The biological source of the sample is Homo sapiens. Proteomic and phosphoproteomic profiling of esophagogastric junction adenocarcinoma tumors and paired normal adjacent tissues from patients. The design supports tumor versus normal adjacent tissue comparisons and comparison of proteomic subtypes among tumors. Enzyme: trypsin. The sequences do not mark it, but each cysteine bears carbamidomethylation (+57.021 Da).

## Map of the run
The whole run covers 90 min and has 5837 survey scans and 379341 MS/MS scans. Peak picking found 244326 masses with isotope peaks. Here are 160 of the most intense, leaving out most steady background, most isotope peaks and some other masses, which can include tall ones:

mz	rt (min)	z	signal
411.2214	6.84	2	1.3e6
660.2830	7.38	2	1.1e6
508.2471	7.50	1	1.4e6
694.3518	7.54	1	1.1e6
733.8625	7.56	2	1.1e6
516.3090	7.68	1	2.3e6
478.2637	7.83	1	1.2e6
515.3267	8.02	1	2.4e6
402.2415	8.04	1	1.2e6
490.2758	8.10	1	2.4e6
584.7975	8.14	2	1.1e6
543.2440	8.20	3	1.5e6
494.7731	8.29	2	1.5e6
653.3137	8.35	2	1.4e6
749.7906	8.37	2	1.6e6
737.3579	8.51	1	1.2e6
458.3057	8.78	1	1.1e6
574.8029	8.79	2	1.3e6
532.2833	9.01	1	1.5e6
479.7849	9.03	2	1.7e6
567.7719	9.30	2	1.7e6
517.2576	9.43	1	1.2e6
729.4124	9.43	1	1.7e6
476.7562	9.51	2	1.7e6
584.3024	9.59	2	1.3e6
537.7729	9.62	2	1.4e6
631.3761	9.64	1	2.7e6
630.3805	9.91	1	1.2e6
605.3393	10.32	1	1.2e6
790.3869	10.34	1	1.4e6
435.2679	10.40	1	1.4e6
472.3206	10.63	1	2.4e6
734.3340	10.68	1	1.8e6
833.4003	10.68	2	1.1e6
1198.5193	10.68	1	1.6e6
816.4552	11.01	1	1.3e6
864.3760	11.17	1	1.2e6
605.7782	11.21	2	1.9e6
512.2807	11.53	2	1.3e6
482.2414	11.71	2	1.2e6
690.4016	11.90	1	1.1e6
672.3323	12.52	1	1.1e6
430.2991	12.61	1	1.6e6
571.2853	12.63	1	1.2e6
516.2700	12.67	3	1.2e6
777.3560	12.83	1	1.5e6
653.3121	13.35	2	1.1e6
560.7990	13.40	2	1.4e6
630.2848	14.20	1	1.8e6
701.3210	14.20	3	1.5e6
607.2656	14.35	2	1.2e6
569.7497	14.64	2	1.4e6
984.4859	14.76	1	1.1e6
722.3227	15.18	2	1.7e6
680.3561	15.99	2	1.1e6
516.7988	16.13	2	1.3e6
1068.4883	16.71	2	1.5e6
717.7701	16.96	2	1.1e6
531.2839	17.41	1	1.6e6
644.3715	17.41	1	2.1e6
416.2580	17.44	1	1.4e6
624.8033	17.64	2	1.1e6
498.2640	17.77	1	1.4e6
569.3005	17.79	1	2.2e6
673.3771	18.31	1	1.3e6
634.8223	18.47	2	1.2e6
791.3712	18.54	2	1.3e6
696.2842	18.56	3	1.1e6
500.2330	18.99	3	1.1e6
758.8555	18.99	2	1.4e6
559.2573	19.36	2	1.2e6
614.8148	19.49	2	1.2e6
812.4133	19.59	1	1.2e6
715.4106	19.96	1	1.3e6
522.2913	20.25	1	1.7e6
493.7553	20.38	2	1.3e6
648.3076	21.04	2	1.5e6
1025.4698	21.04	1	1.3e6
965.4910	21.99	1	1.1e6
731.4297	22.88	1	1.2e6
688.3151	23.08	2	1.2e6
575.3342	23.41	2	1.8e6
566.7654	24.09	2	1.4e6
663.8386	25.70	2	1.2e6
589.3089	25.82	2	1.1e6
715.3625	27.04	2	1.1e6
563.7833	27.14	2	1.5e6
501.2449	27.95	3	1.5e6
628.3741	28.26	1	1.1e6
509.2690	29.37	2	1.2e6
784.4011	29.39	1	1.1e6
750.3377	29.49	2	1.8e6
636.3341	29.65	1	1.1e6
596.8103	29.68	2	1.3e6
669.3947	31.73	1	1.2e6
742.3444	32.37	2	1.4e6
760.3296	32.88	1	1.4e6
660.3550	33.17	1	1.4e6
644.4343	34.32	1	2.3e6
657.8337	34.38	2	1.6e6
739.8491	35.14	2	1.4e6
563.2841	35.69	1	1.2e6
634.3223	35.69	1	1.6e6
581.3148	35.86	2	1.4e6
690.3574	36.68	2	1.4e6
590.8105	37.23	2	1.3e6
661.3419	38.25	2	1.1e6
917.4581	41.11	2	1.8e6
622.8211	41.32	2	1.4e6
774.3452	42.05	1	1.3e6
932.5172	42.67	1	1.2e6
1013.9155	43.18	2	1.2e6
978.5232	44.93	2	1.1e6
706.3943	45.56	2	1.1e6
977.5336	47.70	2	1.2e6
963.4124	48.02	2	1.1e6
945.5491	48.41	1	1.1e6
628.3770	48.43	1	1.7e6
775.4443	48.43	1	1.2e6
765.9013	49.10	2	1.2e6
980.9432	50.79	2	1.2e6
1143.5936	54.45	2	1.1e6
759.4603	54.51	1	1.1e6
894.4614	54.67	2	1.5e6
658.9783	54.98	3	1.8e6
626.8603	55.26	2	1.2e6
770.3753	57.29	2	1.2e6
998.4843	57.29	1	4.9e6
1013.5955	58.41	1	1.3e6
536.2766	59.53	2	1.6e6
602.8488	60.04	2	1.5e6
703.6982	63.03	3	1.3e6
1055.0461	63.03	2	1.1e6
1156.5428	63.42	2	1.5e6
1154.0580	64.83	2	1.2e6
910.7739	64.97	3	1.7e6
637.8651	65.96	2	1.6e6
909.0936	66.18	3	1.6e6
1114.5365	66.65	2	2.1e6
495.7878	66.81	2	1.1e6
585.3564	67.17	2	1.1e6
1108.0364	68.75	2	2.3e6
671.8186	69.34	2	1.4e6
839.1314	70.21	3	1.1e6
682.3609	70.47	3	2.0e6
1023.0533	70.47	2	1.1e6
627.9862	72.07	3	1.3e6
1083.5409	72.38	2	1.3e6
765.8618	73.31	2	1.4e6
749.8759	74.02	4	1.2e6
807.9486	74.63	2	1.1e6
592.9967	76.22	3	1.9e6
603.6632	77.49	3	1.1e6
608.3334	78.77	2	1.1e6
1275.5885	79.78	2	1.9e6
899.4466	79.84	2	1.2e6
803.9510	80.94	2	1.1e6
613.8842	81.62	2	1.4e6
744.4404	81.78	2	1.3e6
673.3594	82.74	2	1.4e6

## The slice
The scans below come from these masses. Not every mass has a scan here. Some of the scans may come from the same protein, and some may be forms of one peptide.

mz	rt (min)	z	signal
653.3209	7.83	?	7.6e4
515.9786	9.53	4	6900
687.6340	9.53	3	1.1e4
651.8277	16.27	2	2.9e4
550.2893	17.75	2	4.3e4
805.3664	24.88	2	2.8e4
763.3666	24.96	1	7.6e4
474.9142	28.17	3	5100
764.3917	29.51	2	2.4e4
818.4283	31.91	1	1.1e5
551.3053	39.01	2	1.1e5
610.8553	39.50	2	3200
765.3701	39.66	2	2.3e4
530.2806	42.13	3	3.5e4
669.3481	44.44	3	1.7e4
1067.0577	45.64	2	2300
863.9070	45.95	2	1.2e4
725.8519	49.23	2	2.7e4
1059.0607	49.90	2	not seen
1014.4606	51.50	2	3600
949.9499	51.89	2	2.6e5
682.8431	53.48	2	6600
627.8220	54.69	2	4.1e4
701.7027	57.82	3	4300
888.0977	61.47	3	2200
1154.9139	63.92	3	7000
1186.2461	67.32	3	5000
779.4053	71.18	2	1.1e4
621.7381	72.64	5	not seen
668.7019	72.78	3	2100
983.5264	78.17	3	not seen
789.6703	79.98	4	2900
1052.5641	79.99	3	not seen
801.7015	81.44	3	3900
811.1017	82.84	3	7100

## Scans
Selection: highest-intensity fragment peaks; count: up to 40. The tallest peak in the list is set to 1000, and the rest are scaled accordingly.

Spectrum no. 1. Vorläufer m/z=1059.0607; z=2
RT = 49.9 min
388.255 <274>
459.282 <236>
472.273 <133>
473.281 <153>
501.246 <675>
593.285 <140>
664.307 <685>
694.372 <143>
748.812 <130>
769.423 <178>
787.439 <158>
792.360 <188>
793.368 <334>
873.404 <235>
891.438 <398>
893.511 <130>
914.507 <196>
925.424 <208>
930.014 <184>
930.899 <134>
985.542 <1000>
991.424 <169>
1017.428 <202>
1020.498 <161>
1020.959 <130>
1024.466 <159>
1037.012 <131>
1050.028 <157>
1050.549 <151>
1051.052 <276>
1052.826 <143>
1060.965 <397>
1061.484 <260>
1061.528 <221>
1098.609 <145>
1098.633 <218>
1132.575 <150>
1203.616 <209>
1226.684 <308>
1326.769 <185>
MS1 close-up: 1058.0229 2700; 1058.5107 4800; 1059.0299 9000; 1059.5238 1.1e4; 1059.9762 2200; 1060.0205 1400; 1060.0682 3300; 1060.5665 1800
Best hit: MQQLYQVQLAQQQAALQK (probable)
Protein: Golgi resident protein GCP60 (ACBD3, Q9H3P7)
Annotation: 388.255 is y3 +LQK; 914.507 is y8; 985.542 is y9 +A; 1098.633 is y10 +L; 1226.684 is y11 +Q; 501.246 is b4; 664.307 is b5 +Y; 792.360 is b6 +Q; 891.438 is b7 +V; 1132.575 is b9 +QL; 1203.616 is b10 +A; 769.423 is y7-NH3; 1050.549 is parent-NH3++; 1051.052 is parent-NH3++ isotope

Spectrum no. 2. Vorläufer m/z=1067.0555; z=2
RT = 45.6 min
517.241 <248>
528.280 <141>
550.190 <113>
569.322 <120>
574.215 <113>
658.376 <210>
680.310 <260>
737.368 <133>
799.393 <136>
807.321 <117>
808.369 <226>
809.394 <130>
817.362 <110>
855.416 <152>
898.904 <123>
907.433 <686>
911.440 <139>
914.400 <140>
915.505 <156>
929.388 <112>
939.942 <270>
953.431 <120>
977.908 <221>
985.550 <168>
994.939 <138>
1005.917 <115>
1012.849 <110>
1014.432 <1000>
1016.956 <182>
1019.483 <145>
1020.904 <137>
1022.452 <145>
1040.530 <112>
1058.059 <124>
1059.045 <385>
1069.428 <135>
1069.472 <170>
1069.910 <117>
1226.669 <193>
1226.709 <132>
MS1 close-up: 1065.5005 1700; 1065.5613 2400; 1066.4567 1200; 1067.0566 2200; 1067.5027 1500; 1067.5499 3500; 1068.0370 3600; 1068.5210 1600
Best hit: M(+15.99)QQLYQVQLAQQQAALQK (possible)
Protein: Golgi resident protein GCP60 (ACBD3, Q9H3P7), if the peptide is right
Annotation: 658.376 is y6; 985.550 is y9 +AQQ; 1226.669 is y11 +QL; 517.241 is b4; 680.310 is b5 +Y; 808.369 is b6 +Q; 907.433 is b7 +V; 1058.059 is parent-H2O++

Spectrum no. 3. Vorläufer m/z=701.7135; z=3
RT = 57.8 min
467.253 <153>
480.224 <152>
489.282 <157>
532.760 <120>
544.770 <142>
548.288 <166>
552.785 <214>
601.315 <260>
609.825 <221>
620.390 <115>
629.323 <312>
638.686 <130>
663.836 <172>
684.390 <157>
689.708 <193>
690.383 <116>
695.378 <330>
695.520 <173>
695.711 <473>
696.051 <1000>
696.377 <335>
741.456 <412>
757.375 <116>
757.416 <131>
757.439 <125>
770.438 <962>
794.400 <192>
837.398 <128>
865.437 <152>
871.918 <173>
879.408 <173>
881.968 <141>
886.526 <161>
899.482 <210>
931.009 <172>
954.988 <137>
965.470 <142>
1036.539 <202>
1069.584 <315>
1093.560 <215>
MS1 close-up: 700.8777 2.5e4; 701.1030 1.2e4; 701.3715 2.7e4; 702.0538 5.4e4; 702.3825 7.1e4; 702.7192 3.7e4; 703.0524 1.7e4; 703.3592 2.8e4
Best hit: QLVFHIGHGDLGSPAVLVSR selected as M+1 (unlikely) / Q(+0.98)LVFHIGHGDLGSPAVLVSR (unlikely)
The extra dalton could be deamidation or an isotope peak.
Protein: GDH/6PGL endoplasmic bifunctional protein (H6PD, O95479), if the peptide is right
Annotation for the first candidate: 741.456 is y7; 931.009 is y18++; 552.785 is b10++; 629.323 is b12-NH3++; 695.378 is parent-H2O+++; 695.711 is parent-NH3+++; 696.051 is parent-NH3+++ isotope

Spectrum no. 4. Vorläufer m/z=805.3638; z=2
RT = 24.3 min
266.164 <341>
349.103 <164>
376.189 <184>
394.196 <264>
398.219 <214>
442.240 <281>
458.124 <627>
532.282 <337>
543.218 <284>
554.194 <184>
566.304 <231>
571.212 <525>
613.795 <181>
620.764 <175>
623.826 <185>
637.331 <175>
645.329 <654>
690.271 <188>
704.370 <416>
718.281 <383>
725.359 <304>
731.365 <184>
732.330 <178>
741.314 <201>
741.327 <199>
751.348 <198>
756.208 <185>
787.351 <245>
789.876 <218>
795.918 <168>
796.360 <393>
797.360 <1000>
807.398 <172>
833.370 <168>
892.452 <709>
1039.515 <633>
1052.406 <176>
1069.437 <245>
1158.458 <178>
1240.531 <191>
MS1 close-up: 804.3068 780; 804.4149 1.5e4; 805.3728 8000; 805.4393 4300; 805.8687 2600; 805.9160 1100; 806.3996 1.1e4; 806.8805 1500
Best hit: CCHLFSTYVASHK (confident)
Protein: Golgi resident protein GCP60 (ACBD3, Q9H3P7)
Annotation: 442.240 is y4; 704.370 is y6 +YV; 892.452 is y8 +ST; 1039.515 is y9 +F; 645.329 is y11++ +HL; 725.359 is y12++ +C; 458.124 is b3 +CCH; 571.212 is b4 +L; 718.281 is b5 +F; 1069.437 is b8 +STY; 543.218 is a4; 796.360 is parent-H2O++; 398.219 is internal HLF

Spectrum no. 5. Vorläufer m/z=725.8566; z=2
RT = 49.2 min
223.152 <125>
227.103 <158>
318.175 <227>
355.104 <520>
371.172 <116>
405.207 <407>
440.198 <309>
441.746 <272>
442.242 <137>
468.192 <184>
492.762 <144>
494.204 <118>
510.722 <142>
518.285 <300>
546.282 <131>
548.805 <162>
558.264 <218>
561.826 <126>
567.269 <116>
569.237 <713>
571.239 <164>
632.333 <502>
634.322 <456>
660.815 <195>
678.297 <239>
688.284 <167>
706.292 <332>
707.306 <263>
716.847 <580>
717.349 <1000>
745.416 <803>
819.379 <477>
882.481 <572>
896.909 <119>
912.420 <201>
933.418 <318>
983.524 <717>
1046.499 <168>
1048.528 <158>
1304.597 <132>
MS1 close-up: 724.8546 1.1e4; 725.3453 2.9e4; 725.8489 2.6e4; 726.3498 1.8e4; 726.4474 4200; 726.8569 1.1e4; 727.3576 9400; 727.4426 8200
Best hit: CPN(-17.03)LTHLNLSGNK (likely)
Protein: Acidic leucine-rich nuclear phosphoprotein 32 family member A (ANP32A, P39687), if the peptide is right
Annotation: 318.175 is y3 +GNK; 405.207 is y4 +S; 518.285 is y5 +L; 632.333 is y6 +N; 745.416 is y7 +L; 882.481 is y8 +H; 441.746 is y8++; 983.524 is y9 +T; 548.805 is y10++ +L; 355.104 is b3 +CPN(-17.03); 468.192 is b4 +L; 569.237 is b5 +T; 706.292 is b6 +H; 819.379 is b7 +L; 933.418 is b8 +N; 1046.499 is b9 +L; 567.269 is b10++ +S; 1304.597 is b12 +GN; 688.284 is b6-H2O; 558.264 is b10-H2O++; 678.297 is a6; 716.847 is parent-H2O++; 717.349 is parent-NH3++

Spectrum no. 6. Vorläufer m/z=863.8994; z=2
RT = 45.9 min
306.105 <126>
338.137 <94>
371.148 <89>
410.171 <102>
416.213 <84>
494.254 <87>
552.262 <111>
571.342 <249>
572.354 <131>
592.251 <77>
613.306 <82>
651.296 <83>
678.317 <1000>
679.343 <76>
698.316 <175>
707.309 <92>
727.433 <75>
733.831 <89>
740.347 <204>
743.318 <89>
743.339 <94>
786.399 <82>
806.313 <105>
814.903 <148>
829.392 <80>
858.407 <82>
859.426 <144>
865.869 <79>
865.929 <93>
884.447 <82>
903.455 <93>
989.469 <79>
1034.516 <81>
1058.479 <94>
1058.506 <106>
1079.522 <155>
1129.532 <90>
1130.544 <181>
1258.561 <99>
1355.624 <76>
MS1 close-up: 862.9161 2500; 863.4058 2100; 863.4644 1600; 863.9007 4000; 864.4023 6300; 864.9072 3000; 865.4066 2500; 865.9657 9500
Best hit: ELEPEAAEEALEN(+0.98)GPK (probable)
Protein: Golgi resident protein GCP60 (ACBD3, Q9H3P7)
Annotation: 416.213 is y4; 858.407 is y8; 1058.506 is y10 +AE; 1129.532 is y11 +A; 1258.561 is y12 +E; 1355.624 is y13 +P; 678.317 is y13++; 740.347 is b7; 733.831 is y14-H2O++; 651.296 is b6-H2O

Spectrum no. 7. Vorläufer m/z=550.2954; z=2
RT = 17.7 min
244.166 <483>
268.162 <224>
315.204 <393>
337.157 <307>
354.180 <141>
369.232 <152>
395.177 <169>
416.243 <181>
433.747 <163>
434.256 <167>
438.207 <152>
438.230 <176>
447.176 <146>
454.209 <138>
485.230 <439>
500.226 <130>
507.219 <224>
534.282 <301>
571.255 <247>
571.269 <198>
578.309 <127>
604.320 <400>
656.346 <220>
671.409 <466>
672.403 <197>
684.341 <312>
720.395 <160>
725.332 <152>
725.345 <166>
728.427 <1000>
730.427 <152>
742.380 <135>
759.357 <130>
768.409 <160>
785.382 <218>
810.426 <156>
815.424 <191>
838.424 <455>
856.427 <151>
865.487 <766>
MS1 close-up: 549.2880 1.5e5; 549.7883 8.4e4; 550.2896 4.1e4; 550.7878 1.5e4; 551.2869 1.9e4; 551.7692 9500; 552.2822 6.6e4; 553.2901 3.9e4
Best hit: SFHGAALTAPK (confident)
Protein: GDH/6PGL endoplasmic bifunctional protein (H6PD, O95479)
Annotation: 244.166 is y2 +PK; 315.204 is y3 +A; 416.243 is y4 +T; 671.409 is y7 +AAL; 728.427 is y8 +G; 865.487 is y9 +H; 500.226 is b5; 571.269 is b6 +A; 684.341 is b7 +L; 785.382 is b8 +T; 856.427 is b9 +A; 838.424 is b9-H2O; 656.346 is a7

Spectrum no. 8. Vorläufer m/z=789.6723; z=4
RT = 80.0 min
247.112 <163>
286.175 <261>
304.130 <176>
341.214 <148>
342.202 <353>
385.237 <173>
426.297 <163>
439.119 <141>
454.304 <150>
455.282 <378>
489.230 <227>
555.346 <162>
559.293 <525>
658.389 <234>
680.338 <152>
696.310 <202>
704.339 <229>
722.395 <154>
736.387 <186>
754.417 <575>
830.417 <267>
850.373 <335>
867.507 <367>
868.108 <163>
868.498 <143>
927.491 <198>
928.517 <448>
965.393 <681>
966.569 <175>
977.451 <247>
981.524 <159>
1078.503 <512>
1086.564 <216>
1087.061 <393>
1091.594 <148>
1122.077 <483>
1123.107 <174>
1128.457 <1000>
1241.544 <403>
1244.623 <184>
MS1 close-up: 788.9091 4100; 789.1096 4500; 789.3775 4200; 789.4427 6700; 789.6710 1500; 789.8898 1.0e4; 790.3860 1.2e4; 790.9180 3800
Best hit: TLAVGLINMAEVMQHPNEGALVLGLHSNVK (probable)
Protein: Phosphofurin acidic cluster sorting protein 1 (PACS1, Q6VY07)
Annotation: 754.417 is y7; 867.507 is y8 +L; 966.569 is y9 +V; 1086.564 is y20++; 1122.077 is y21++ +A; 1244.623 is y23++ +NM; 286.175 is b3 +TLA; 385.237 is b4 +V; 555.346 is b6 +GL; 341.214 is internal LIN; 1087.061 is y20++ isotope

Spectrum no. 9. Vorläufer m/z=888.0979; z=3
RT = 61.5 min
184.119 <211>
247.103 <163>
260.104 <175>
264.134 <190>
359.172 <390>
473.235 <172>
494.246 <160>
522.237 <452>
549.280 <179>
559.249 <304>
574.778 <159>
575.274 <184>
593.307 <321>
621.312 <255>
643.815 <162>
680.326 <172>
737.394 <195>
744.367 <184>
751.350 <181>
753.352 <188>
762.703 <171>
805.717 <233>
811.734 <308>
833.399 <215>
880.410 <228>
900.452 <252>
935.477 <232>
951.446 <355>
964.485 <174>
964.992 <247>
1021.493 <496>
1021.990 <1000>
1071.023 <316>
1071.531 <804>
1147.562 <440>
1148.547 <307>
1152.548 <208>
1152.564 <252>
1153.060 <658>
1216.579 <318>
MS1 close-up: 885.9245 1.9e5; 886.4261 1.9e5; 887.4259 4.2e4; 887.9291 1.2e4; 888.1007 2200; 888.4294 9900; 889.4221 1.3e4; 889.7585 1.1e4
Best hit: VMQYVN(+0.98)GAATTHQLPVAEAMLTCR (unlikely) / VMQYVNGAATTHQ(+0.98)LPVAEAMLTCR (unlikely)
The site of the modification is ambiguous.
Protein: Phosphofurin acidic cluster sorting protein 1 (PACS1, Q6VY07), if the peptide is right
Annotation for the first candidate: 549.280 is y4; 680.326 is y5 +M; 751.350 is y6 +A; 880.410 is y7 +E; 951.446 is y8 +A; 1147.562 is y10 +PV; 935.477 is y17++; 1021.493 is y19++ +N(+0.98)G; 1071.023 is y20++ +V; 1152.564 is y21++ +Y; 1216.579 is y22++ +Q; 359.172 is b3 +VMQ; 522.237 is b4 +Y; 621.312 is b5 +V; 494.246 is a4; 1021.990 is y19++ isotope; 1153.060 is y21++ isotope

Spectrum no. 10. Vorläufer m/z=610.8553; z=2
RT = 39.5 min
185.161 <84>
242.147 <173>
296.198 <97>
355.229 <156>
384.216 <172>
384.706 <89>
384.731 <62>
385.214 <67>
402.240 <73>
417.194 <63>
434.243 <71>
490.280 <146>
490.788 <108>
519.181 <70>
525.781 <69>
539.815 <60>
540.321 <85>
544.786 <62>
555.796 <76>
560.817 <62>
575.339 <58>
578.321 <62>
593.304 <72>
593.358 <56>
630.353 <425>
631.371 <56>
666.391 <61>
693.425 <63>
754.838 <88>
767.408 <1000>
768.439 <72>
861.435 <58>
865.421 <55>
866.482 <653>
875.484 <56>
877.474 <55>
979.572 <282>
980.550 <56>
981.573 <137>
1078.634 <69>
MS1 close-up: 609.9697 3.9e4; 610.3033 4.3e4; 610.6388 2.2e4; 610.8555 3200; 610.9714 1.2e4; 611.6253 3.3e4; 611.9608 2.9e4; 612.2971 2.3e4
Best hit: AAVLVHIDNLR (confident)
Protein: GDH/6PGL endoplasmic bifunctional protein (H6PD, O95479)
Annotation: 402.240 is y3 +NLR; 630.353 is y5 +ID; 767.408 is y6 +H; 384.216 is y6++; 866.482 is y7 +V; 979.572 is y8 +L; 490.280 is y8++; 1078.634 is y9 +V; 539.815 is y9++; 575.339 is y10++ +A; 242.147 is b3 +AAV; 355.229 is b4 +L; 385.214 is y3-NH3

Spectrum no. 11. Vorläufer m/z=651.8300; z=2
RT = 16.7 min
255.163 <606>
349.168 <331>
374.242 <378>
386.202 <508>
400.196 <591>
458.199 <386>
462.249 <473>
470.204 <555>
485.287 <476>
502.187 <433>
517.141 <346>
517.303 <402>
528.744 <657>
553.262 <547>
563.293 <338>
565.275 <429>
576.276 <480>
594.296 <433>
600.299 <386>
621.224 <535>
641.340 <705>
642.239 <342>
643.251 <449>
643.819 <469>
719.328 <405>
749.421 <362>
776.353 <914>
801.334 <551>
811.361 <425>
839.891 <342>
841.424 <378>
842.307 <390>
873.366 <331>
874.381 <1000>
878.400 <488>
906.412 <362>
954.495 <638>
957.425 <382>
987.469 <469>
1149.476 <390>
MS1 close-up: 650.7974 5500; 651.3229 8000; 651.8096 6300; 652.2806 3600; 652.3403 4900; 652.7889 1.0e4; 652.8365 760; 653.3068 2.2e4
Best hit: RDQIQAELDSK (probable)
Protein: Sorting nexin-7 (SNX7, Q9UNH6)
Annotation: 349.168 is y3 +DSK; 462.249 is y4 +L; 400.196 is b3 +RDQ; 641.340 is b5 +IQ; 841.424 is b7 +AE; 954.495 is b8 +L; 565.275 is y10-NH3++

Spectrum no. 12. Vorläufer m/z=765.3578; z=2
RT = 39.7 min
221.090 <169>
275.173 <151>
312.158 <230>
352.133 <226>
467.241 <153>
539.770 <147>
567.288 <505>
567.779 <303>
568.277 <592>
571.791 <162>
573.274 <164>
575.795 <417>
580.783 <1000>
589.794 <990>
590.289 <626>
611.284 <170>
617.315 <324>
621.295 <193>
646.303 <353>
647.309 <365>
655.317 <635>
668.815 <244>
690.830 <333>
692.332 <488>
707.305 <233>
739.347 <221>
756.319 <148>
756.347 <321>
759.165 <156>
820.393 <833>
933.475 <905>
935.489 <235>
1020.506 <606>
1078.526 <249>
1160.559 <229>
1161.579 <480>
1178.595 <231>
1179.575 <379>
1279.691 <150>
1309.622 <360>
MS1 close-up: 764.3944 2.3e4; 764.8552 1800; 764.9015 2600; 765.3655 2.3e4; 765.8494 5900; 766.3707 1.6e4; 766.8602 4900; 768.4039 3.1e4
Best hit: LPHSGEAQLSGTMAM (confident)
Protein: Phosphofurin acidic cluster sorting protein 1 (PACS1, Q6VY07)
Annotation: 352.133 is y3 +MAM; 621.295 is b6; 692.332 is b7 +A; 820.393 is b8 +Q; 933.475 is b9 +L; 467.241 is b9++; 1020.506 is b10 +S; 1178.595 is b12 +GT; 589.794 is b12++; 1309.622 is b13 +M; 655.317 is b13++; 690.830 is b14++ +A; 1160.559 is b12-H2O; 580.783 is b12-H2O++; 646.303 is b13-H2O++; 756.347 is parent-H2O++

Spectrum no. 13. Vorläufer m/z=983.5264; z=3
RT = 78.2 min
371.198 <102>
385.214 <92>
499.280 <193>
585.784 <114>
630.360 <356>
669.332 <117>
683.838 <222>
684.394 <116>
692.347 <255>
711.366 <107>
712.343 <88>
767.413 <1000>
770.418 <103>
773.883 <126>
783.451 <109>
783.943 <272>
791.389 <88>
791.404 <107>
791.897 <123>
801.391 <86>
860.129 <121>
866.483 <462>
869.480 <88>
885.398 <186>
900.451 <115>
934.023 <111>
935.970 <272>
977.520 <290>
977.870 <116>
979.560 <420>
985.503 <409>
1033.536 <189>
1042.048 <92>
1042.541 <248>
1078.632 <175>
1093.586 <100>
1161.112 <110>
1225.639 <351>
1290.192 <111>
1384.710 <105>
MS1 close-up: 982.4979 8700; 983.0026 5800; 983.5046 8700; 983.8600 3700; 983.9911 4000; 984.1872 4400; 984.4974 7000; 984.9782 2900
Compared with scan 10, the neutral mass is about 1727.86 Da heavier. The peaks in common include scan 10's y5, y6, y7, y8 and y9.
Best hit: ELQKPDSFHSLTPTFAAVLVHIDNLR (probable)
Protein: GDH/6PGL endoplasmic bifunctional protein (H6PD, O95479)
Annotation: 630.360 is y5; 767.413 is y6 +H; 866.483 is y7 +V; 979.560 is y8 +L; 1078.632 is y9 +V; 684.394 is y12++ +FAA; 783.451 is y14++ +PT; 934.023 is y17++ +SLT; 1225.639 is y22++; 860.129 is y23+++ +K; 371.198 is b3 +ELQ; 499.280 is b4 +K; 711.366 is b6 +PD; 692.347 is b12++; 791.404 is b14++ +PT; 900.451 is b16++ +FA; 935.970 is b17++ +A; 985.503 is b18++ +V; 1042.048 is b19++ +L; 385.214 is y3-NH3; 683.838 is b12-NH3++; 1033.536 is b19-NH3++; 977.520 is parent-H2O+++

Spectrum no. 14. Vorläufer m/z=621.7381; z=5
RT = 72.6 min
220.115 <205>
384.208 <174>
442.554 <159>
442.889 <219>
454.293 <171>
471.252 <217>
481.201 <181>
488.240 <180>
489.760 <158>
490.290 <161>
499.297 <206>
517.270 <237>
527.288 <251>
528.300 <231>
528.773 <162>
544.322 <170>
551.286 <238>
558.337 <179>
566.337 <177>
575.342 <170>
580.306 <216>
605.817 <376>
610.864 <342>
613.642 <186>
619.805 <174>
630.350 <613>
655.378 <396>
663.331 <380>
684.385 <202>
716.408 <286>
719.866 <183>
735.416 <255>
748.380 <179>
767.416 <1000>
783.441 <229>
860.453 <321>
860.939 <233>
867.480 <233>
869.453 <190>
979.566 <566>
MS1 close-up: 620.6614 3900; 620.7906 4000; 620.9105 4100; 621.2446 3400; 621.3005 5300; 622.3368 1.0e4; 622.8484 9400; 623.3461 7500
Against scan 13, this peptide measures about 156.10 Da heavier. Recurring here: that scan's y5, y6, y8, y12++ and y14++. Moved by the same mass, divided by the ion's charge: that scan's b3 to 527.288 (b4 here), b4 to 655.378 (b5 here), b6 to 867.480 (b7 here), b14++ to 869.453 (b15++ here).
Best hit: RELQKPDSFHSLTPTFAAVLVHIDNLR (confident)
Protein: GDH/6PGL endoplasmic bifunctional protein (H6PD, O95479)
Annotation: 517.270 is y4; 630.350 is y5 +I; 767.416 is y6 +H; 384.208 is y6++; 979.566 is y8 +LV; 490.290 is y8++; 575.342 is y10++ +AV; 610.864 is y11++ +A; 684.385 is y12++ +F; 783.441 is y14++ +PT; 527.288 is b4; 655.378 is b5 +K; 867.480 is b7 +PD; 551.286 is b9++ +SF; 663.331 is b11++ +HS; 442.554 is b11+++; 719.866 is b12++ +L; 869.453 is b15++ +TPT; 566.337 is y10-H2O++; 735.416 is b6-NH3; 860.453 is b15-H2O++; 860.939 is b15-NH3++; 499.297 is a4; 442.889 is b11+++ isotope

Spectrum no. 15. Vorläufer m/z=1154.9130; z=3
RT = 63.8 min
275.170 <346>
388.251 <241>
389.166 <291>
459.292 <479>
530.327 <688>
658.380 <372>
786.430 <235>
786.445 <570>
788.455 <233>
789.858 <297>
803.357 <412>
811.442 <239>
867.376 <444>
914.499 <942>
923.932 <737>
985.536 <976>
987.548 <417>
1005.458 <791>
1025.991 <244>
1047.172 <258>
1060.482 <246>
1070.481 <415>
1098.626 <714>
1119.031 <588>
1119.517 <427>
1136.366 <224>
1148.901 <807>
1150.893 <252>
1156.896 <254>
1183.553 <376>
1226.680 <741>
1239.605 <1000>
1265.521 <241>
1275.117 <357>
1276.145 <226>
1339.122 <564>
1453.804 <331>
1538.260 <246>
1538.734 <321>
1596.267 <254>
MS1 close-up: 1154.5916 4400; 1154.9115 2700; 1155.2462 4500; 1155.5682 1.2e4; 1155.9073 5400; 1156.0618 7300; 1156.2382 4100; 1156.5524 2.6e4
Relative to scan 1, the neutral mass is about 1345.61 Da heavier. Shared peaks include that scan's y3, y8, y9, y10 and y11.
Best hit: QLQEQHYQQYMQQLYQVQLAQQQAALQK (confident)
Protein: Golgi resident protein GCP60 (ACBD3, Q9H3P7)
Annotation: 275.170 is y2 +QK; 388.251 is y3 +L; 459.292 is y4 +A; 530.327 is y5 +A; 658.380 is y6 +Q; 786.445 is y7 +Q; 914.499 is y8 +Q; 985.536 is y9 +A; 1098.626 is y10 +L; 1226.680 is y11 +Q; 1453.804 is y13 +QV; 1183.553 is b9; 803.357 is b12++ +YMQ; 867.376 is b13++ +Q; 923.932 is b14++ +L; 1005.458 is b15++ +Y; 1119.031 is b17++ +QV; 1239.605 is b19++ +QL; 1275.117 is b20++ +A; 1339.122 is b21++ +Q; 1538.260 is b25++; 1538.734 is y25-NH3++; 1060.482 is b16-H2O++; 1148.901 is parent-H2O+++

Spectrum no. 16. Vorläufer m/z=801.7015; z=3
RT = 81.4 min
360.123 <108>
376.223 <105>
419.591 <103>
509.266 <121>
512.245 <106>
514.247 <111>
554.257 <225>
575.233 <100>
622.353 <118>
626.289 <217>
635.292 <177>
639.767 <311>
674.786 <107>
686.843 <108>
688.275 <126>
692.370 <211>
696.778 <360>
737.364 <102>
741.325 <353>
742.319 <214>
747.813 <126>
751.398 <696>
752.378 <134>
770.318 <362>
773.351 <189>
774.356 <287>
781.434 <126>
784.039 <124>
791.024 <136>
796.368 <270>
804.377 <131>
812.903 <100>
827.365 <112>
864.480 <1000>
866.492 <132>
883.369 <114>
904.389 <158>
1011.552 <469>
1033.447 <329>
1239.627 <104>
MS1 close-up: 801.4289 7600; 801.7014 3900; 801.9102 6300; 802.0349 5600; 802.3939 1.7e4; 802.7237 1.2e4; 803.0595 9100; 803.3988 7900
Best hit: NRPEEFMEMNNFIELFSQK (confident)
Protein: Sorting nexin-7 (SNX7, Q9UNH6)
Annotation: 509.266 is y4; 622.353 is y5 +L; 751.398 is y6 +E; 864.480 is y7 +I; 1011.552 is y8 +F; 1239.627 is y10 +NN; 626.289 is b5; 773.351 is b6 +F; 904.389 is b7 +M; 1033.447 is b8 +E; 639.767 is b10++ +MN; 696.778 is b11++ +N; 770.318 is b12++ +F; 688.275 is b11-NH3++; 512.245 is internal RPEE

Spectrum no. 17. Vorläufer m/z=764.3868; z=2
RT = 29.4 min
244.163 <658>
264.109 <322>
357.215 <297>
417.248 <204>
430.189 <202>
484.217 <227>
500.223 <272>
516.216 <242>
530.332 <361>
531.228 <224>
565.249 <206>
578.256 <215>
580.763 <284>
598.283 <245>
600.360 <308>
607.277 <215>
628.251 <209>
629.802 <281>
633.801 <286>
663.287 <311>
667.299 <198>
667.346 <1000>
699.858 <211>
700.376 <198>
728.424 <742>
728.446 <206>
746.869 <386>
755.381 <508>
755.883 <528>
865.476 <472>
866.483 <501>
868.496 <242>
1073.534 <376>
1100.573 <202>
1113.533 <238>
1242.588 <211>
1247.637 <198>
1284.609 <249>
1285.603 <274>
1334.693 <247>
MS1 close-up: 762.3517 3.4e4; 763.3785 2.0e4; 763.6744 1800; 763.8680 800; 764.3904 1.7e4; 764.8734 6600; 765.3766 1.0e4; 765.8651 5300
Against scan 7, the neutral mass is about 428.18 Da heavier. Shared peaks include that scan's y2, y8 and y9. Moved by the same mass: that scan's b9 to 1284.609 (b13 here).
Best hit: GHSFSFHGAALTAPK (confident)
Protein: GDH/6PGL endoplasmic bifunctional protein (H6PD, O95479)
Annotation: 244.163 is y2 +PK; 600.360 is y6; 728.424 is y8 +GA; 865.476 is y9 +H; 667.346 is y13++; 516.216 is b5; 663.287 is b6 +F; 500.223 is b10++; 607.277 is b12++ +LT; 1284.609 is b13 +A; 264.109 is b3-H2O; 598.283 is b12-H2O++; 633.801 is b13-H2O++; 755.381 is parent-H2O++; 755.883 is parent-NH3++; 866.483 is y9 isotope; 1285.603 is b13 isotope

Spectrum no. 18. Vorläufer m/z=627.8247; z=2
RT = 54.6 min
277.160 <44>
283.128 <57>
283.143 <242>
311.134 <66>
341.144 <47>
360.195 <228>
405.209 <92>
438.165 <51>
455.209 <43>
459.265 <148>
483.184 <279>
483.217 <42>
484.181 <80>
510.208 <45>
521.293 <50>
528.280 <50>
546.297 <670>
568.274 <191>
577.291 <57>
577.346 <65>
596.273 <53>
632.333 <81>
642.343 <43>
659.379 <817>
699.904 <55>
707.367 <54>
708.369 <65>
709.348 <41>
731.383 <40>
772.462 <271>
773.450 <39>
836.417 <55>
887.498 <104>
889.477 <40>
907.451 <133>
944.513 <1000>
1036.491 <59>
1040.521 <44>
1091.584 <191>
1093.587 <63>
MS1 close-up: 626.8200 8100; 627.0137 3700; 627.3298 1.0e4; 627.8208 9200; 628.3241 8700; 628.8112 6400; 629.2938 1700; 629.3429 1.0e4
Best hit: YFGDIISVGQR (confident)
Protein: Isochorismatase domain-containing protein 1 (ISOC1, Q96CN7)
Annotation: 360.195 is y3 +GQR; 459.265 is y4 +V; 546.297 is y5 +S; 659.379 is y6 +I; 772.462 is y7 +I; 887.498 is y8 +D; 944.513 is y9 +G; 1091.584 is y10 +F; 311.134 is b2 +YF; 483.184 is b4 +GD; 596.273 is b5 +I; 709.348 is b6 +I; 528.280 is y5-H2O; 642.343 is y6-NH3; 283.143 is a2; 568.274 is a5

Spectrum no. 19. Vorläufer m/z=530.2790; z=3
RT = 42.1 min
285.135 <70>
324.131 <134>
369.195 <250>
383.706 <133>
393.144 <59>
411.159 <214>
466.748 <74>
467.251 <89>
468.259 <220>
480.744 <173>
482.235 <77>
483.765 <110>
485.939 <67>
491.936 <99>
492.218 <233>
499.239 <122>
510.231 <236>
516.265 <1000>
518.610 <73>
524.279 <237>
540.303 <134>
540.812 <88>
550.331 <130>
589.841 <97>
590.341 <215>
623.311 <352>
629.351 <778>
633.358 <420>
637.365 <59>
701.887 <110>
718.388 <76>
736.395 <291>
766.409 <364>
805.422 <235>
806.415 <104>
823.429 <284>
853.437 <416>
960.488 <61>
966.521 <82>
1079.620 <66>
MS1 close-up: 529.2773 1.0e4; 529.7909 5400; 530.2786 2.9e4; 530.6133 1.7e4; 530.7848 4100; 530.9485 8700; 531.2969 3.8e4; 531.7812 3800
Best hit: DAHSVLLSHIFHGR (confident)
Protein: GDH/6PGL endoplasmic bifunctional protein (H6PD, O95479)
Annotation: 369.195 is y3 +HGR; 516.265 is y4 +F; 629.351 is y5 +I; 766.409 is y6 +H; 383.706 is y6++; 853.437 is y7 +S; 966.521 is y8 +L; 483.765 is y8++; 1079.620 is y9 +L; 540.303 is y9++; 589.841 is y10++ +V; 633.358 is y11++ +S; 701.887 is y12++ +H; 468.259 is y12+++; 491.936 is y13+++ +A; 324.131 is b3 +DAH; 411.159 is b4 +S; 510.231 is b5 +V; 623.311 is b6 +L; 736.395 is b7 +L; 823.429 is b8 +S; 960.488 is b9 +H; 480.744 is b9++; 499.239 is y4-NH3; 492.218 is b5-H2O; 718.388 is b7-H2O; 805.422 is b8-H2O; 482.235 is a5; 524.279 is parent-H2O+++; 285.135 is internal FH

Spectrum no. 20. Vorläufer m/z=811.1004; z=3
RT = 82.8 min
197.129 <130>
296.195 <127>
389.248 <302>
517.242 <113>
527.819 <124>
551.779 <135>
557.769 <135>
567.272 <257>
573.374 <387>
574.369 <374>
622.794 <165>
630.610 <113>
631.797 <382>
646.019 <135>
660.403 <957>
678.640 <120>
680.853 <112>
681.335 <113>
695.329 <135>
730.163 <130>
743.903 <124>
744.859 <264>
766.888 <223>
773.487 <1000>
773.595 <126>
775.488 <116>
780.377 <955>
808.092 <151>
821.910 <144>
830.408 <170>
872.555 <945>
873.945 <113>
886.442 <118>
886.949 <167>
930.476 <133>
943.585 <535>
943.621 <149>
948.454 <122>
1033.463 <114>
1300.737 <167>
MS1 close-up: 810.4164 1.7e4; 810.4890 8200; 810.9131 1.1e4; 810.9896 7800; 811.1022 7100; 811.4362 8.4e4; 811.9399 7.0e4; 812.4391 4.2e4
Best hit: KPVVCTCSTVEVQAVLSALLTR (probable)
Protein: Phosphofurin acidic cluster sorting protein 1 (PACS1, Q6VY07)
Annotation: 389.248 is y3 +LTR; 573.374 is y5 +AL; 660.403 is y6 +S; 773.487 is y7 +L; 872.555 is y8 +V; 943.585 is y9 +A; 1033.463 is b9; 517.242 is b9++; 744.859 is b13++; 780.377 is b14++ +A; 886.442 is b16++ +VL; 527.819 is y10-NH3++; 557.769 is b10-H2O++; 622.794 is b11-NH3++; 197.129 is internal PV; 296.195 is internal PVV; 886.949 is b16++ isotope

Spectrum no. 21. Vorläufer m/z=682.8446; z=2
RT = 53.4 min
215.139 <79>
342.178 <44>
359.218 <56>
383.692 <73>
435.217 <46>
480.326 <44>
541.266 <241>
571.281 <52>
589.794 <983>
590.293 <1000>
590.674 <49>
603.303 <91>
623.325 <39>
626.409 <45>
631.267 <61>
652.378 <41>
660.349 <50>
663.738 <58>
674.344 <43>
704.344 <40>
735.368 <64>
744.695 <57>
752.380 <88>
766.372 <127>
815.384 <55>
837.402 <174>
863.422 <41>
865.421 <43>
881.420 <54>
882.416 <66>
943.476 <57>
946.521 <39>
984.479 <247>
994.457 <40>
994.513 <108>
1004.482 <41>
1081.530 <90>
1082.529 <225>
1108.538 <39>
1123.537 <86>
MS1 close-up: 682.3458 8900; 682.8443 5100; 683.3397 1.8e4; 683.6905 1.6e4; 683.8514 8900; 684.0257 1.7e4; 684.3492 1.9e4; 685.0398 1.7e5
Best hit: SVPPFAYEDIAR (confident)
Protein: GDH/6PGL endoplasmic bifunctional protein (H6PD, O95479)
Annotation: 603.303 is y5; 766.372 is y6 +Y; 383.692 is y6++; 837.402 is y7 +A; 984.479 is y8 +F; 1081.530 is y9 +P; 541.266 is y9++; 589.794 is y10++ +P; 674.344 is parent-NH3++; 342.178 is internal PPF; 590.293 is y10++ isotope

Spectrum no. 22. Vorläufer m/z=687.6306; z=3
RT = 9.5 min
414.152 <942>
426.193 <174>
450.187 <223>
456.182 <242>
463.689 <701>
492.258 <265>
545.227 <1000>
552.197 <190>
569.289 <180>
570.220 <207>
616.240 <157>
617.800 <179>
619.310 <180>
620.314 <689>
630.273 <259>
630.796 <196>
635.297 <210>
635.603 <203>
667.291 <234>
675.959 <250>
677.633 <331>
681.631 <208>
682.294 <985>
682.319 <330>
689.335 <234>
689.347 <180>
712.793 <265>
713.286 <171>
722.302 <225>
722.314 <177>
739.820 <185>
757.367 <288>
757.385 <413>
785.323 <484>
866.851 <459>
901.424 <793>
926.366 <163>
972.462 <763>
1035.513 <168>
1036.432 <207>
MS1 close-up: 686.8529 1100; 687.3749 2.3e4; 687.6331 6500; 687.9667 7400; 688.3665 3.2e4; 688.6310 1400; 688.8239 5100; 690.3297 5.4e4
Best hit: RDCHEEVYAGSHQYPGR (confident)
Protein: Golgi resident protein GCP60 (ACBD3, Q9H3P7)
Annotation: 492.258 is y4; 620.314 is y5 +Q; 757.367 is y6 +H; 901.424 is y8 +GS; 972.462 is y9 +A; 617.800 is y11++ +VY; 682.319 is y12++ +E; 635.603 is y16+++; 414.152 is b6++; 926.366 is b7 +V; 463.689 is b7++; 545.227 is b8++ +Y; 785.323 is b13++; 866.851 is b14++ +Y; 552.197 is b4-NH3; 712.793 is b12-NH3++; 681.631 is parent-H2O+++

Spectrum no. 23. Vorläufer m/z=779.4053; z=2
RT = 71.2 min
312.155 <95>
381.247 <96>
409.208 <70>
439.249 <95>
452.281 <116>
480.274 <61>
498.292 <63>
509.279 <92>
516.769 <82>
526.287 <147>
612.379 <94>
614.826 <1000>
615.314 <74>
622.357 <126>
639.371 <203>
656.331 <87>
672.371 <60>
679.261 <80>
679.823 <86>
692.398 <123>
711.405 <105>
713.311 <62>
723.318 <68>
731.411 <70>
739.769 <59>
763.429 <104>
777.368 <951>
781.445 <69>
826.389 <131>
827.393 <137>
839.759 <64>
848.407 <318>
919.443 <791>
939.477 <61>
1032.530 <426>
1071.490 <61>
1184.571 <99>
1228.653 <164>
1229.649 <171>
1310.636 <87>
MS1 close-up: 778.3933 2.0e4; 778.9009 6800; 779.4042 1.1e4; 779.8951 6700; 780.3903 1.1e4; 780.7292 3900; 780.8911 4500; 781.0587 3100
Best hit: ESLPVIAAPSMWTR (probable)
Protein: Golgi resident protein GCP60 (ACBD3, Q9H3P7)
Annotation: 777.368 is y6; 848.407 is y7 +A; 919.443 is y8 +A; 1032.530 is y9 +I; 516.769 is y9++; 1228.653 is y11 +PV; 614.826 is y11++; 526.287 is b5; 639.371 is b6 +I; 781.445 is b8 +AA; 312.155 is b3-H2O; 409.208 is b4-H2O; 692.398 is b7-H2O; 763.429 is b8-H2O; 498.292 is a5; 381.247 is internal PVIA; 1229.649 is y11 isotope

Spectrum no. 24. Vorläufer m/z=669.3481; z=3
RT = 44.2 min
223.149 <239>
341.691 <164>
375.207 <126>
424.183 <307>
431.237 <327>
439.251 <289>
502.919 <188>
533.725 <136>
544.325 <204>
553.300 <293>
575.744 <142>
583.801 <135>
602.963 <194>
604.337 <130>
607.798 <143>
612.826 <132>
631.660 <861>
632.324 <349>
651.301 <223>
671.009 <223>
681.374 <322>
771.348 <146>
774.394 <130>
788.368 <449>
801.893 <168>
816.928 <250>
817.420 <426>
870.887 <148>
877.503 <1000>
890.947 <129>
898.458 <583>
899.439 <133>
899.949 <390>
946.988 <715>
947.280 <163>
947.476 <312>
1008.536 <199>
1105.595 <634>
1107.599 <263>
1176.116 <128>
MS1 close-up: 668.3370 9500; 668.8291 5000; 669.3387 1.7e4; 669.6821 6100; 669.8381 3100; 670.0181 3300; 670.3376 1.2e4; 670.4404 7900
Best hit: IPYYNIHPMPVHLQQR (confident)
Protein: GDH/6PGL endoplasmic bifunctional protein (H6PD, O95479)
Annotation: 431.237 is y3 +QQR; 544.325 is y4 +L; 681.374 is y5 +H; 877.503 is y7 +PV; 439.251 is y7++; 1008.536 is y8 +M; 1105.595 is y9 +P; 553.300 is y9++; 816.928 is y13++; 898.458 is y14++ +Y; 946.988 is y15++ +P; 631.660 is y15+++; 651.301 is b5; 788.368 is internal PYYNIH

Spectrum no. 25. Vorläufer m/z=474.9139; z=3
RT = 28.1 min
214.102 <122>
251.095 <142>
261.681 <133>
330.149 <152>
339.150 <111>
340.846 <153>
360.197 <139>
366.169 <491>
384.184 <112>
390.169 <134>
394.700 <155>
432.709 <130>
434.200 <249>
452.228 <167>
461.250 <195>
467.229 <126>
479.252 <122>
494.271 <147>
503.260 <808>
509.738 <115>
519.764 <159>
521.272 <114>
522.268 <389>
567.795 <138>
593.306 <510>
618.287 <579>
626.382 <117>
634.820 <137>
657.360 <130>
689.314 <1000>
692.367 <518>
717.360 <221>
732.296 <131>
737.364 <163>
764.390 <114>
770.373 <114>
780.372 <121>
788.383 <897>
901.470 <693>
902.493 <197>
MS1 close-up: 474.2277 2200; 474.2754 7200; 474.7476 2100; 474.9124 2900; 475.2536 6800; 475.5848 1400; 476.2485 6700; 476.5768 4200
Best hit: GVEVHIVADAT(-18.01)SSR (unlikely) / GVEVHIVADATS(-18.01)SR (unlikely) / GVEVHIVADATSS(-18.01)R (unlikely)
The site of the modification is ambiguous.
Protein: Isochorismatase domain-containing protein 1 (ISOC1, Q96CN7), if the peptide is right
Annotation for the first candidate: 503.260 is y5; 618.287 is y6 +D; 689.314 is y7 +A; 788.383 is y8 +V; 394.700 is y8++; 901.470 is y9 +I; 519.764 is y10++ +H; 522.268 is b5; 770.373 is y8-H2O; 494.271 is a5

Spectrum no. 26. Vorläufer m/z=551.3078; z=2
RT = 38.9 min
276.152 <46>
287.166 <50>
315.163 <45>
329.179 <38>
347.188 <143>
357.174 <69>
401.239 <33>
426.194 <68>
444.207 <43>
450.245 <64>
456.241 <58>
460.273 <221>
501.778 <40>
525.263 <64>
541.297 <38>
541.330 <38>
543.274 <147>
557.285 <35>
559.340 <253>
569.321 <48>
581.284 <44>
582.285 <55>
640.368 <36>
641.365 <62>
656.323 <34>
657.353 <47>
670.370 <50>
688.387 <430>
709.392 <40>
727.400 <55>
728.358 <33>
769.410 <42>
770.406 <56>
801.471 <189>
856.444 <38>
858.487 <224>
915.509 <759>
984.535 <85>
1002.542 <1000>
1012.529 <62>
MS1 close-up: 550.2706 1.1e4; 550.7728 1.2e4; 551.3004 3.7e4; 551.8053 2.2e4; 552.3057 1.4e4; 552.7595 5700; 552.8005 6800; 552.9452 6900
Best hit: VSGGLEVLAEK (confident)
Protein: Acidic leucine-rich nuclear phosphoprotein 32 family member A (ANP32A, P39687) (or a close relative)
Annotation: 276.152 is y2 +EK; 347.188 is y3 +A; 460.273 is y4 +L; 559.340 is y5 +V; 688.387 is y6 +E; 801.471 is y7 +L; 401.239 is y7++; 858.487 is y8 +G; 915.509 is y9 +G; 1002.542 is y10 +S; 501.778 is y10++; 543.274 is b6; 329.179 is y3-H2O; 541.330 is y5-H2O; 670.370 is y6-H2O; 984.535 is y10-H2O; 525.263 is b6-H2O; 315.163 is internal SGGL; 357.174 is internal GGLE

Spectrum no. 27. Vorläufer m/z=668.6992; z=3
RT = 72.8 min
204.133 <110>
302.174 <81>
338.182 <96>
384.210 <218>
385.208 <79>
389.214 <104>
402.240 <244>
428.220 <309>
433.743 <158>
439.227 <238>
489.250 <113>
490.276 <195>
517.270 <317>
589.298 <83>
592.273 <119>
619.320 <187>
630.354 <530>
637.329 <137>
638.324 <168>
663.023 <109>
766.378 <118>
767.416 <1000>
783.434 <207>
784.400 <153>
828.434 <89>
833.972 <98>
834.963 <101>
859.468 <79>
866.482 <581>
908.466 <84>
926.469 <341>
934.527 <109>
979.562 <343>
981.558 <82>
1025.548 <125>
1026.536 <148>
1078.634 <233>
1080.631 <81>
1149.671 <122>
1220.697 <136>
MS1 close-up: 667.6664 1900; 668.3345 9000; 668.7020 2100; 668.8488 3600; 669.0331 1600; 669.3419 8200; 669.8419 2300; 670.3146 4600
Compared with scan 10, the neutral mass is about 783.38 Da heavier. Shared peaks include scan 10's y3, y5, y6, y6++, y7, y8 and y9. Shifted by that mass: that scan's b3 to 1025.548 (b10 here).
Best hit: HSLTPTFAAVLVHIDNLR (confident)
Protein: GDH/6PGL endoplasmic bifunctional protein (H6PD, O95479)
Annotation: 402.240 is y3 +NLR; 517.270 is y4 +D; 630.354 is y5 +I; 767.416 is y6 +H; 384.210 is y6++; 866.482 is y7 +V; 433.743 is y7++; 979.562 is y8 +L; 1078.634 is y9 +V; 1149.671 is y10 +A; 1220.697 is y11 +A; 783.434 is y14++ +PTF; 833.972 is y15++ +T; 338.182 is b3 +HSL; 439.227 is b4 +T; 637.329 is b6 +PT; 784.400 is b7 +F; 428.220 is b8++ +A; 926.469 is b9 +A; 1025.548 is b10 +V; 619.320 is b6-H2O; 766.378 is b7-H2O; 908.466 is b9-H2O; 663.023 is parent-NH3+++

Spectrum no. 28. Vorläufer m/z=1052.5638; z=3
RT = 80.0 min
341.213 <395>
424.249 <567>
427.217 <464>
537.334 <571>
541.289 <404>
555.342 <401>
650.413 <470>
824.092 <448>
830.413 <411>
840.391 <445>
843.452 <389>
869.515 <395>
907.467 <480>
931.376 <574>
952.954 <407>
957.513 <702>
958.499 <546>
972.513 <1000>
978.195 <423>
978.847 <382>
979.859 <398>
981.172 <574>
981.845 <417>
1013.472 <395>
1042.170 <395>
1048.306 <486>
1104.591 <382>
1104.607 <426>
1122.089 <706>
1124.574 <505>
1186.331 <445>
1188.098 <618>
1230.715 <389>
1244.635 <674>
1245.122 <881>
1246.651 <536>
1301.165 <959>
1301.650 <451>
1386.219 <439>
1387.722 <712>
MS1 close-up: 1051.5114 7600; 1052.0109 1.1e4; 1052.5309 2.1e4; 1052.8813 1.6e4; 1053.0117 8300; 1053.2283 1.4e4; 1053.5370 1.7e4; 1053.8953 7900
The same neutral mass as scan 8, in a different charge state and at about the same time. The peaks in common include that scan's b6, y21++ and y23++.
Best hit: TLAVGLINMAEVMQHPNEGALVLGLHSNVK (possible)
Protein: Phosphofurin acidic cluster sorting protein 1 (PACS1, Q6VY07), if the peptide is right
Annotation: 972.513 is y18++; 1122.089 is y21++ +AEV; 1244.635 is y23++ +NM; 1301.165 is y24++ +I; 1386.219 is y26++ +GL; 957.513 is y27+++ +V; 555.342 is b6; 424.249 is b5-H2O; 537.334 is b6-H2O; 650.413 is b7-H2O

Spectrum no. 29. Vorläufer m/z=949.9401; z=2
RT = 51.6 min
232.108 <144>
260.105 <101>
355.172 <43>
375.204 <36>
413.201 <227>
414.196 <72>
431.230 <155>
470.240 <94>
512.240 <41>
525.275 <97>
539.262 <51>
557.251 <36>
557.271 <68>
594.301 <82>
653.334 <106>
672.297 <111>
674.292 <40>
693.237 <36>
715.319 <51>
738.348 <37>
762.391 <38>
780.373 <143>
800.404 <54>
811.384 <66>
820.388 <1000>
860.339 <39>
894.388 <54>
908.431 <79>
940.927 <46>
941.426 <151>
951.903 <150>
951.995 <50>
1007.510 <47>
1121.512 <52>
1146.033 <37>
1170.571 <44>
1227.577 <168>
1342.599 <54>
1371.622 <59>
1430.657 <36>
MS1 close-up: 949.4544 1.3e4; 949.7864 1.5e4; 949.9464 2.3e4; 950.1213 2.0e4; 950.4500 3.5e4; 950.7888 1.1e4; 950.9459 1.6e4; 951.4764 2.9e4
Best hit: CVPLSDPESNFQGLQAH (confident)
Protein: GDH/6PGL endoplasmic bifunctional protein (H6PD, O95479)
Annotation: 355.172 is y3 +QAH; 525.275 is y5 +GL; 653.334 is y6 +Q; 800.404 is y7 +F; 1227.577 is y11; 1342.599 is y12 +D; 715.319 is y13++ +S; 820.388 is y15++ +PL; 260.105 is b2 +CV; 470.240 is b4 +PL; 557.271 is b5 +S; 672.297 is b6 +D; 557.251 is y10-NH3++; 811.384 is y15-H2O++; 539.262 is b5-H2O; 232.108 is a2; 940.927 is parent-H2O++; 941.426 is parent-NH3++; 413.201 is internal PLSD

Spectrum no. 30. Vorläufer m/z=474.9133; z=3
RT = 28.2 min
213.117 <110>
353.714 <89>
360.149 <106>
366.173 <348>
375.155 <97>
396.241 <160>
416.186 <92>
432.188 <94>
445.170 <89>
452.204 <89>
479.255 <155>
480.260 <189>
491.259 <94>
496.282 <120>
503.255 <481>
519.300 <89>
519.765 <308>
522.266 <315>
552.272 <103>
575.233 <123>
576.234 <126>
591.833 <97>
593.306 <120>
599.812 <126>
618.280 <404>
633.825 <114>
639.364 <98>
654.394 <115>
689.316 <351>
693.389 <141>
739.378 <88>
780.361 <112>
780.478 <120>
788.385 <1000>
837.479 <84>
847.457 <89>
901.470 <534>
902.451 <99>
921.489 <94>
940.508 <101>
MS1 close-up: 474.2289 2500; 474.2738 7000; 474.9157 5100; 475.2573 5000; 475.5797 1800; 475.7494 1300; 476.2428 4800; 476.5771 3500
Best hit: GVEVHIVADAT(-18.01)SSR (unlikely) / GVEVHIVADATS(-18.01)SR (unlikely) / GVEVHIVADATSS(-18.01)R (unlikely)
The site of the modification is ambiguous.
Protein: Isochorismatase domain-containing protein 1 (ISOC1, Q96CN7)
Annotation for the first candidate: 503.255 is y5; 618.280 is y6 +D; 689.316 is y7 +A; 788.385 is y8 +V; 901.470 is y9 +I; 519.765 is y10++ +H; 633.825 is y12++ +EV; 522.266 is b5; 366.173 is internal EVH; 479.255 is internal EVHI

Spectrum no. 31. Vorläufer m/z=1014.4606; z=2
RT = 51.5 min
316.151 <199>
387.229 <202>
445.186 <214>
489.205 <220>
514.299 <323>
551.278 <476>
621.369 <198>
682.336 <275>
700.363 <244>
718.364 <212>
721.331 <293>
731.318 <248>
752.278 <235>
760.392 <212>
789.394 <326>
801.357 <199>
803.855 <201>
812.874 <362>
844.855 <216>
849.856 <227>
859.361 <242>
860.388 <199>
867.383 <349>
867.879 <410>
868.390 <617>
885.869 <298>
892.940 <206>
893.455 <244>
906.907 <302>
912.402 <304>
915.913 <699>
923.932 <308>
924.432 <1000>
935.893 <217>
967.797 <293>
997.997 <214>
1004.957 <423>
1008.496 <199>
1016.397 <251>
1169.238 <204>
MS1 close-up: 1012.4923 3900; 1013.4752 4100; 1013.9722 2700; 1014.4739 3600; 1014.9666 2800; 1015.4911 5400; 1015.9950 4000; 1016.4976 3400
Best hit: QLQEQHYQQYMQQLY (possible)
Protein: Golgi resident protein GCP60 (ACBD3, Q9H3P7), if the peptide is right
Annotation: 551.278 is y4; 682.336 is y5 +M; 867.383 is b13++; 923.932 is b14++ +L; 867.879 is b13++ isotope

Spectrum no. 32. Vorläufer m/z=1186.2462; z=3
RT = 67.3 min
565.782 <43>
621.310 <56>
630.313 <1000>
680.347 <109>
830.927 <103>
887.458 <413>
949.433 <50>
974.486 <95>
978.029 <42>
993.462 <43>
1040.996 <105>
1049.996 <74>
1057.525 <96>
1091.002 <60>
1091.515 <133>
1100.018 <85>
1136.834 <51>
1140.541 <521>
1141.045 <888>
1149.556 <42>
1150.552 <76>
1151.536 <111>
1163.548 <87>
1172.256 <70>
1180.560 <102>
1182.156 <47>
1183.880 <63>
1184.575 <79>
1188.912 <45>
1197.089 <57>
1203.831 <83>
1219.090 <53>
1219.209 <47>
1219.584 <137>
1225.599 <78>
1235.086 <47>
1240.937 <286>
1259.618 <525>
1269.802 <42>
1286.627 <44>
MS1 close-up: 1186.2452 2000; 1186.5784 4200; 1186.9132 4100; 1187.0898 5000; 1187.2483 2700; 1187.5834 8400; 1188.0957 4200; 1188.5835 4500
Best hit: VGLVEDSPSTAGDGDDSPVVSLTVPSTSPPSSSGLSR (possible)
Protein: Phosphofurin acidic cluster sorting protein 1 (PACS1, Q6VY07), if the peptide is right
Annotation: 887.458 is y9; 974.486 is y10 +S; 1259.618 is y13 +PST; 630.313 is y13++; 978.029 is y20++; 1286.627 is y27++; 1057.525 is y11-H2O; 621.310 is y13-H2O++; 1180.560 is parent-NH3+++

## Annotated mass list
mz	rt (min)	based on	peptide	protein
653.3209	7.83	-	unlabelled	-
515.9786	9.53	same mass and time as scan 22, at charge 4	RDCHEEVYAGSHQYPGR	ACBD3
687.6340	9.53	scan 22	RDCHEEVYAGSHQYPGR	ACBD3
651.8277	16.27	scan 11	RDQIQAELDSK	SNX7
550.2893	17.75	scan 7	SFHGAALTAPK	H6PD
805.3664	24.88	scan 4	CCHLFSTYVASHK	ACBD3
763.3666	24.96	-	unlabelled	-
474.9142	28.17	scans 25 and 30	GVEVHIVADAT(-18.01)SSR (site uncertain)	ISOC1
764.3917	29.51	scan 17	GHSFSFHGAALTAPK	H6PD
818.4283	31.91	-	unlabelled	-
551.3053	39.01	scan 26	VSGGLEVLAEK	ANP32A (or a close relative)
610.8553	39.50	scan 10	AAVLVHIDNLR	H6PD
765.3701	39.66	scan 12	LPHSGEAQLSGTMAM	PACS1
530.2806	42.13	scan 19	DAHSVLLSHIFHGR	H6PD
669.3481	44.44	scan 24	IPYYNIHPMPVHLQQR	H6PD
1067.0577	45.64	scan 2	M(+15.99)QQLYQVQLAQQQAALQK (only a guess)	ACBD3, if the peptide is right
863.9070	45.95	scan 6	ELEPEAAEEALEN(+0.98)GPK	ACBD3
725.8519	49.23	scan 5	CPN(-17.03)LTHLNLSGNK (uncertain)	ANP32A, if the peptide is right
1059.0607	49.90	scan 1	MQQLYQVQLAQQQAALQK	ACBD3
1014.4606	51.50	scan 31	QLQEQHYQQYMQQLY (uncertain)	ACBD3, if the peptide is right
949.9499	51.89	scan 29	CVPLSDPESNFQGLQAH	H6PD
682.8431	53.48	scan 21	SVPPFAYEDIAR	H6PD
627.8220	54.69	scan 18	YFGDIISVGQR	ISOC1
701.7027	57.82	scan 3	QLVFHIGHGDLGSPAVLVSR selected as M+1 (only a guess)	H6PD, if the peptide is right
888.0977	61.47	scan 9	VMQYVN(+0.98)GAATTHQLPVAEAMLTCR (only a guess)	PACS1, if the peptide is right
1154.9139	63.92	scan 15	QLQEQHYQQYMQQLYQVQLAQQQAALQK	ACBD3
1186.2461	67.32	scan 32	VGLVEDSPSTAGDGDDSPVVSLTVPSTSPPSSSGLSR (uncertain)	PACS1, if the peptide is right
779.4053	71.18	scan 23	ESLPVIAAPSMWTR	ACBD3
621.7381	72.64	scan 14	RELQKPDSFHSLTPTFAAVLVHIDNLR	H6PD
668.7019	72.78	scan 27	HSLTPTFAAVLVHIDNLR	H6PD
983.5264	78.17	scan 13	ELQKPDSFHSLTPTFAAVLVHIDNLR	H6PD
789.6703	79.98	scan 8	TLAVGLINMAEVMQHPNEGALVLGLHSNVK	PACS1
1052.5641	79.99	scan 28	TLAVGLINMAEVMQHPNEGALVLGLHSNVK (uncertain)	PACS1, if the peptide is right
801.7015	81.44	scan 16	NRPEEFMEMNNFIELFSQK	SNX7
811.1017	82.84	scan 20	KPVVCTCSTVEVQAVLSALLTR	PACS1

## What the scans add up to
- Scans 1, 4, 6, 15, 22 and 23: 6 peptides of Golgi resident protein GCP60 (ACBD3, Q9H3P7). These scans cover residues 168-180, 279-306, 348-377 and 485-501 of its 528 residues. Scans 2 and 31 may belong here too.
- Scans 7, 10, 13, 14, 17, 19, 21, 24, 27 and 29: 10 peptides of GDH/6PGL endoplasmic bifunctional protein (H6PD, O95479). These scans cover residues 57-71, 143-154, 322-348, 456-469, 623-639 and 646-661 of its 791 residues. Scan 3 may belong here too.
- Scans 8, 12 and 20: 3 peptides of Phosphofurin acidic cluster sorting protein 1 (PACS1, Q6VY07). These scans cover residues 210-239, 588-609 and 861-875 of its 963 residues. Scans 9, 28 and 32 may belong here too.
- Scans 11 and 16: 2 peptides of Sorting nexin-7 (SNX7, Q9UNH6). These scans cover residues 181-199 and 288-298 of its 387 residues.
- Scans 18 and 30: 2 peptides of Isochorismatase domain-containing protein 1 (ISOC1, Q96CN7). These scans cover residues 132-142 and 227-240 of its 298 residues. Scan 25 may belong here too.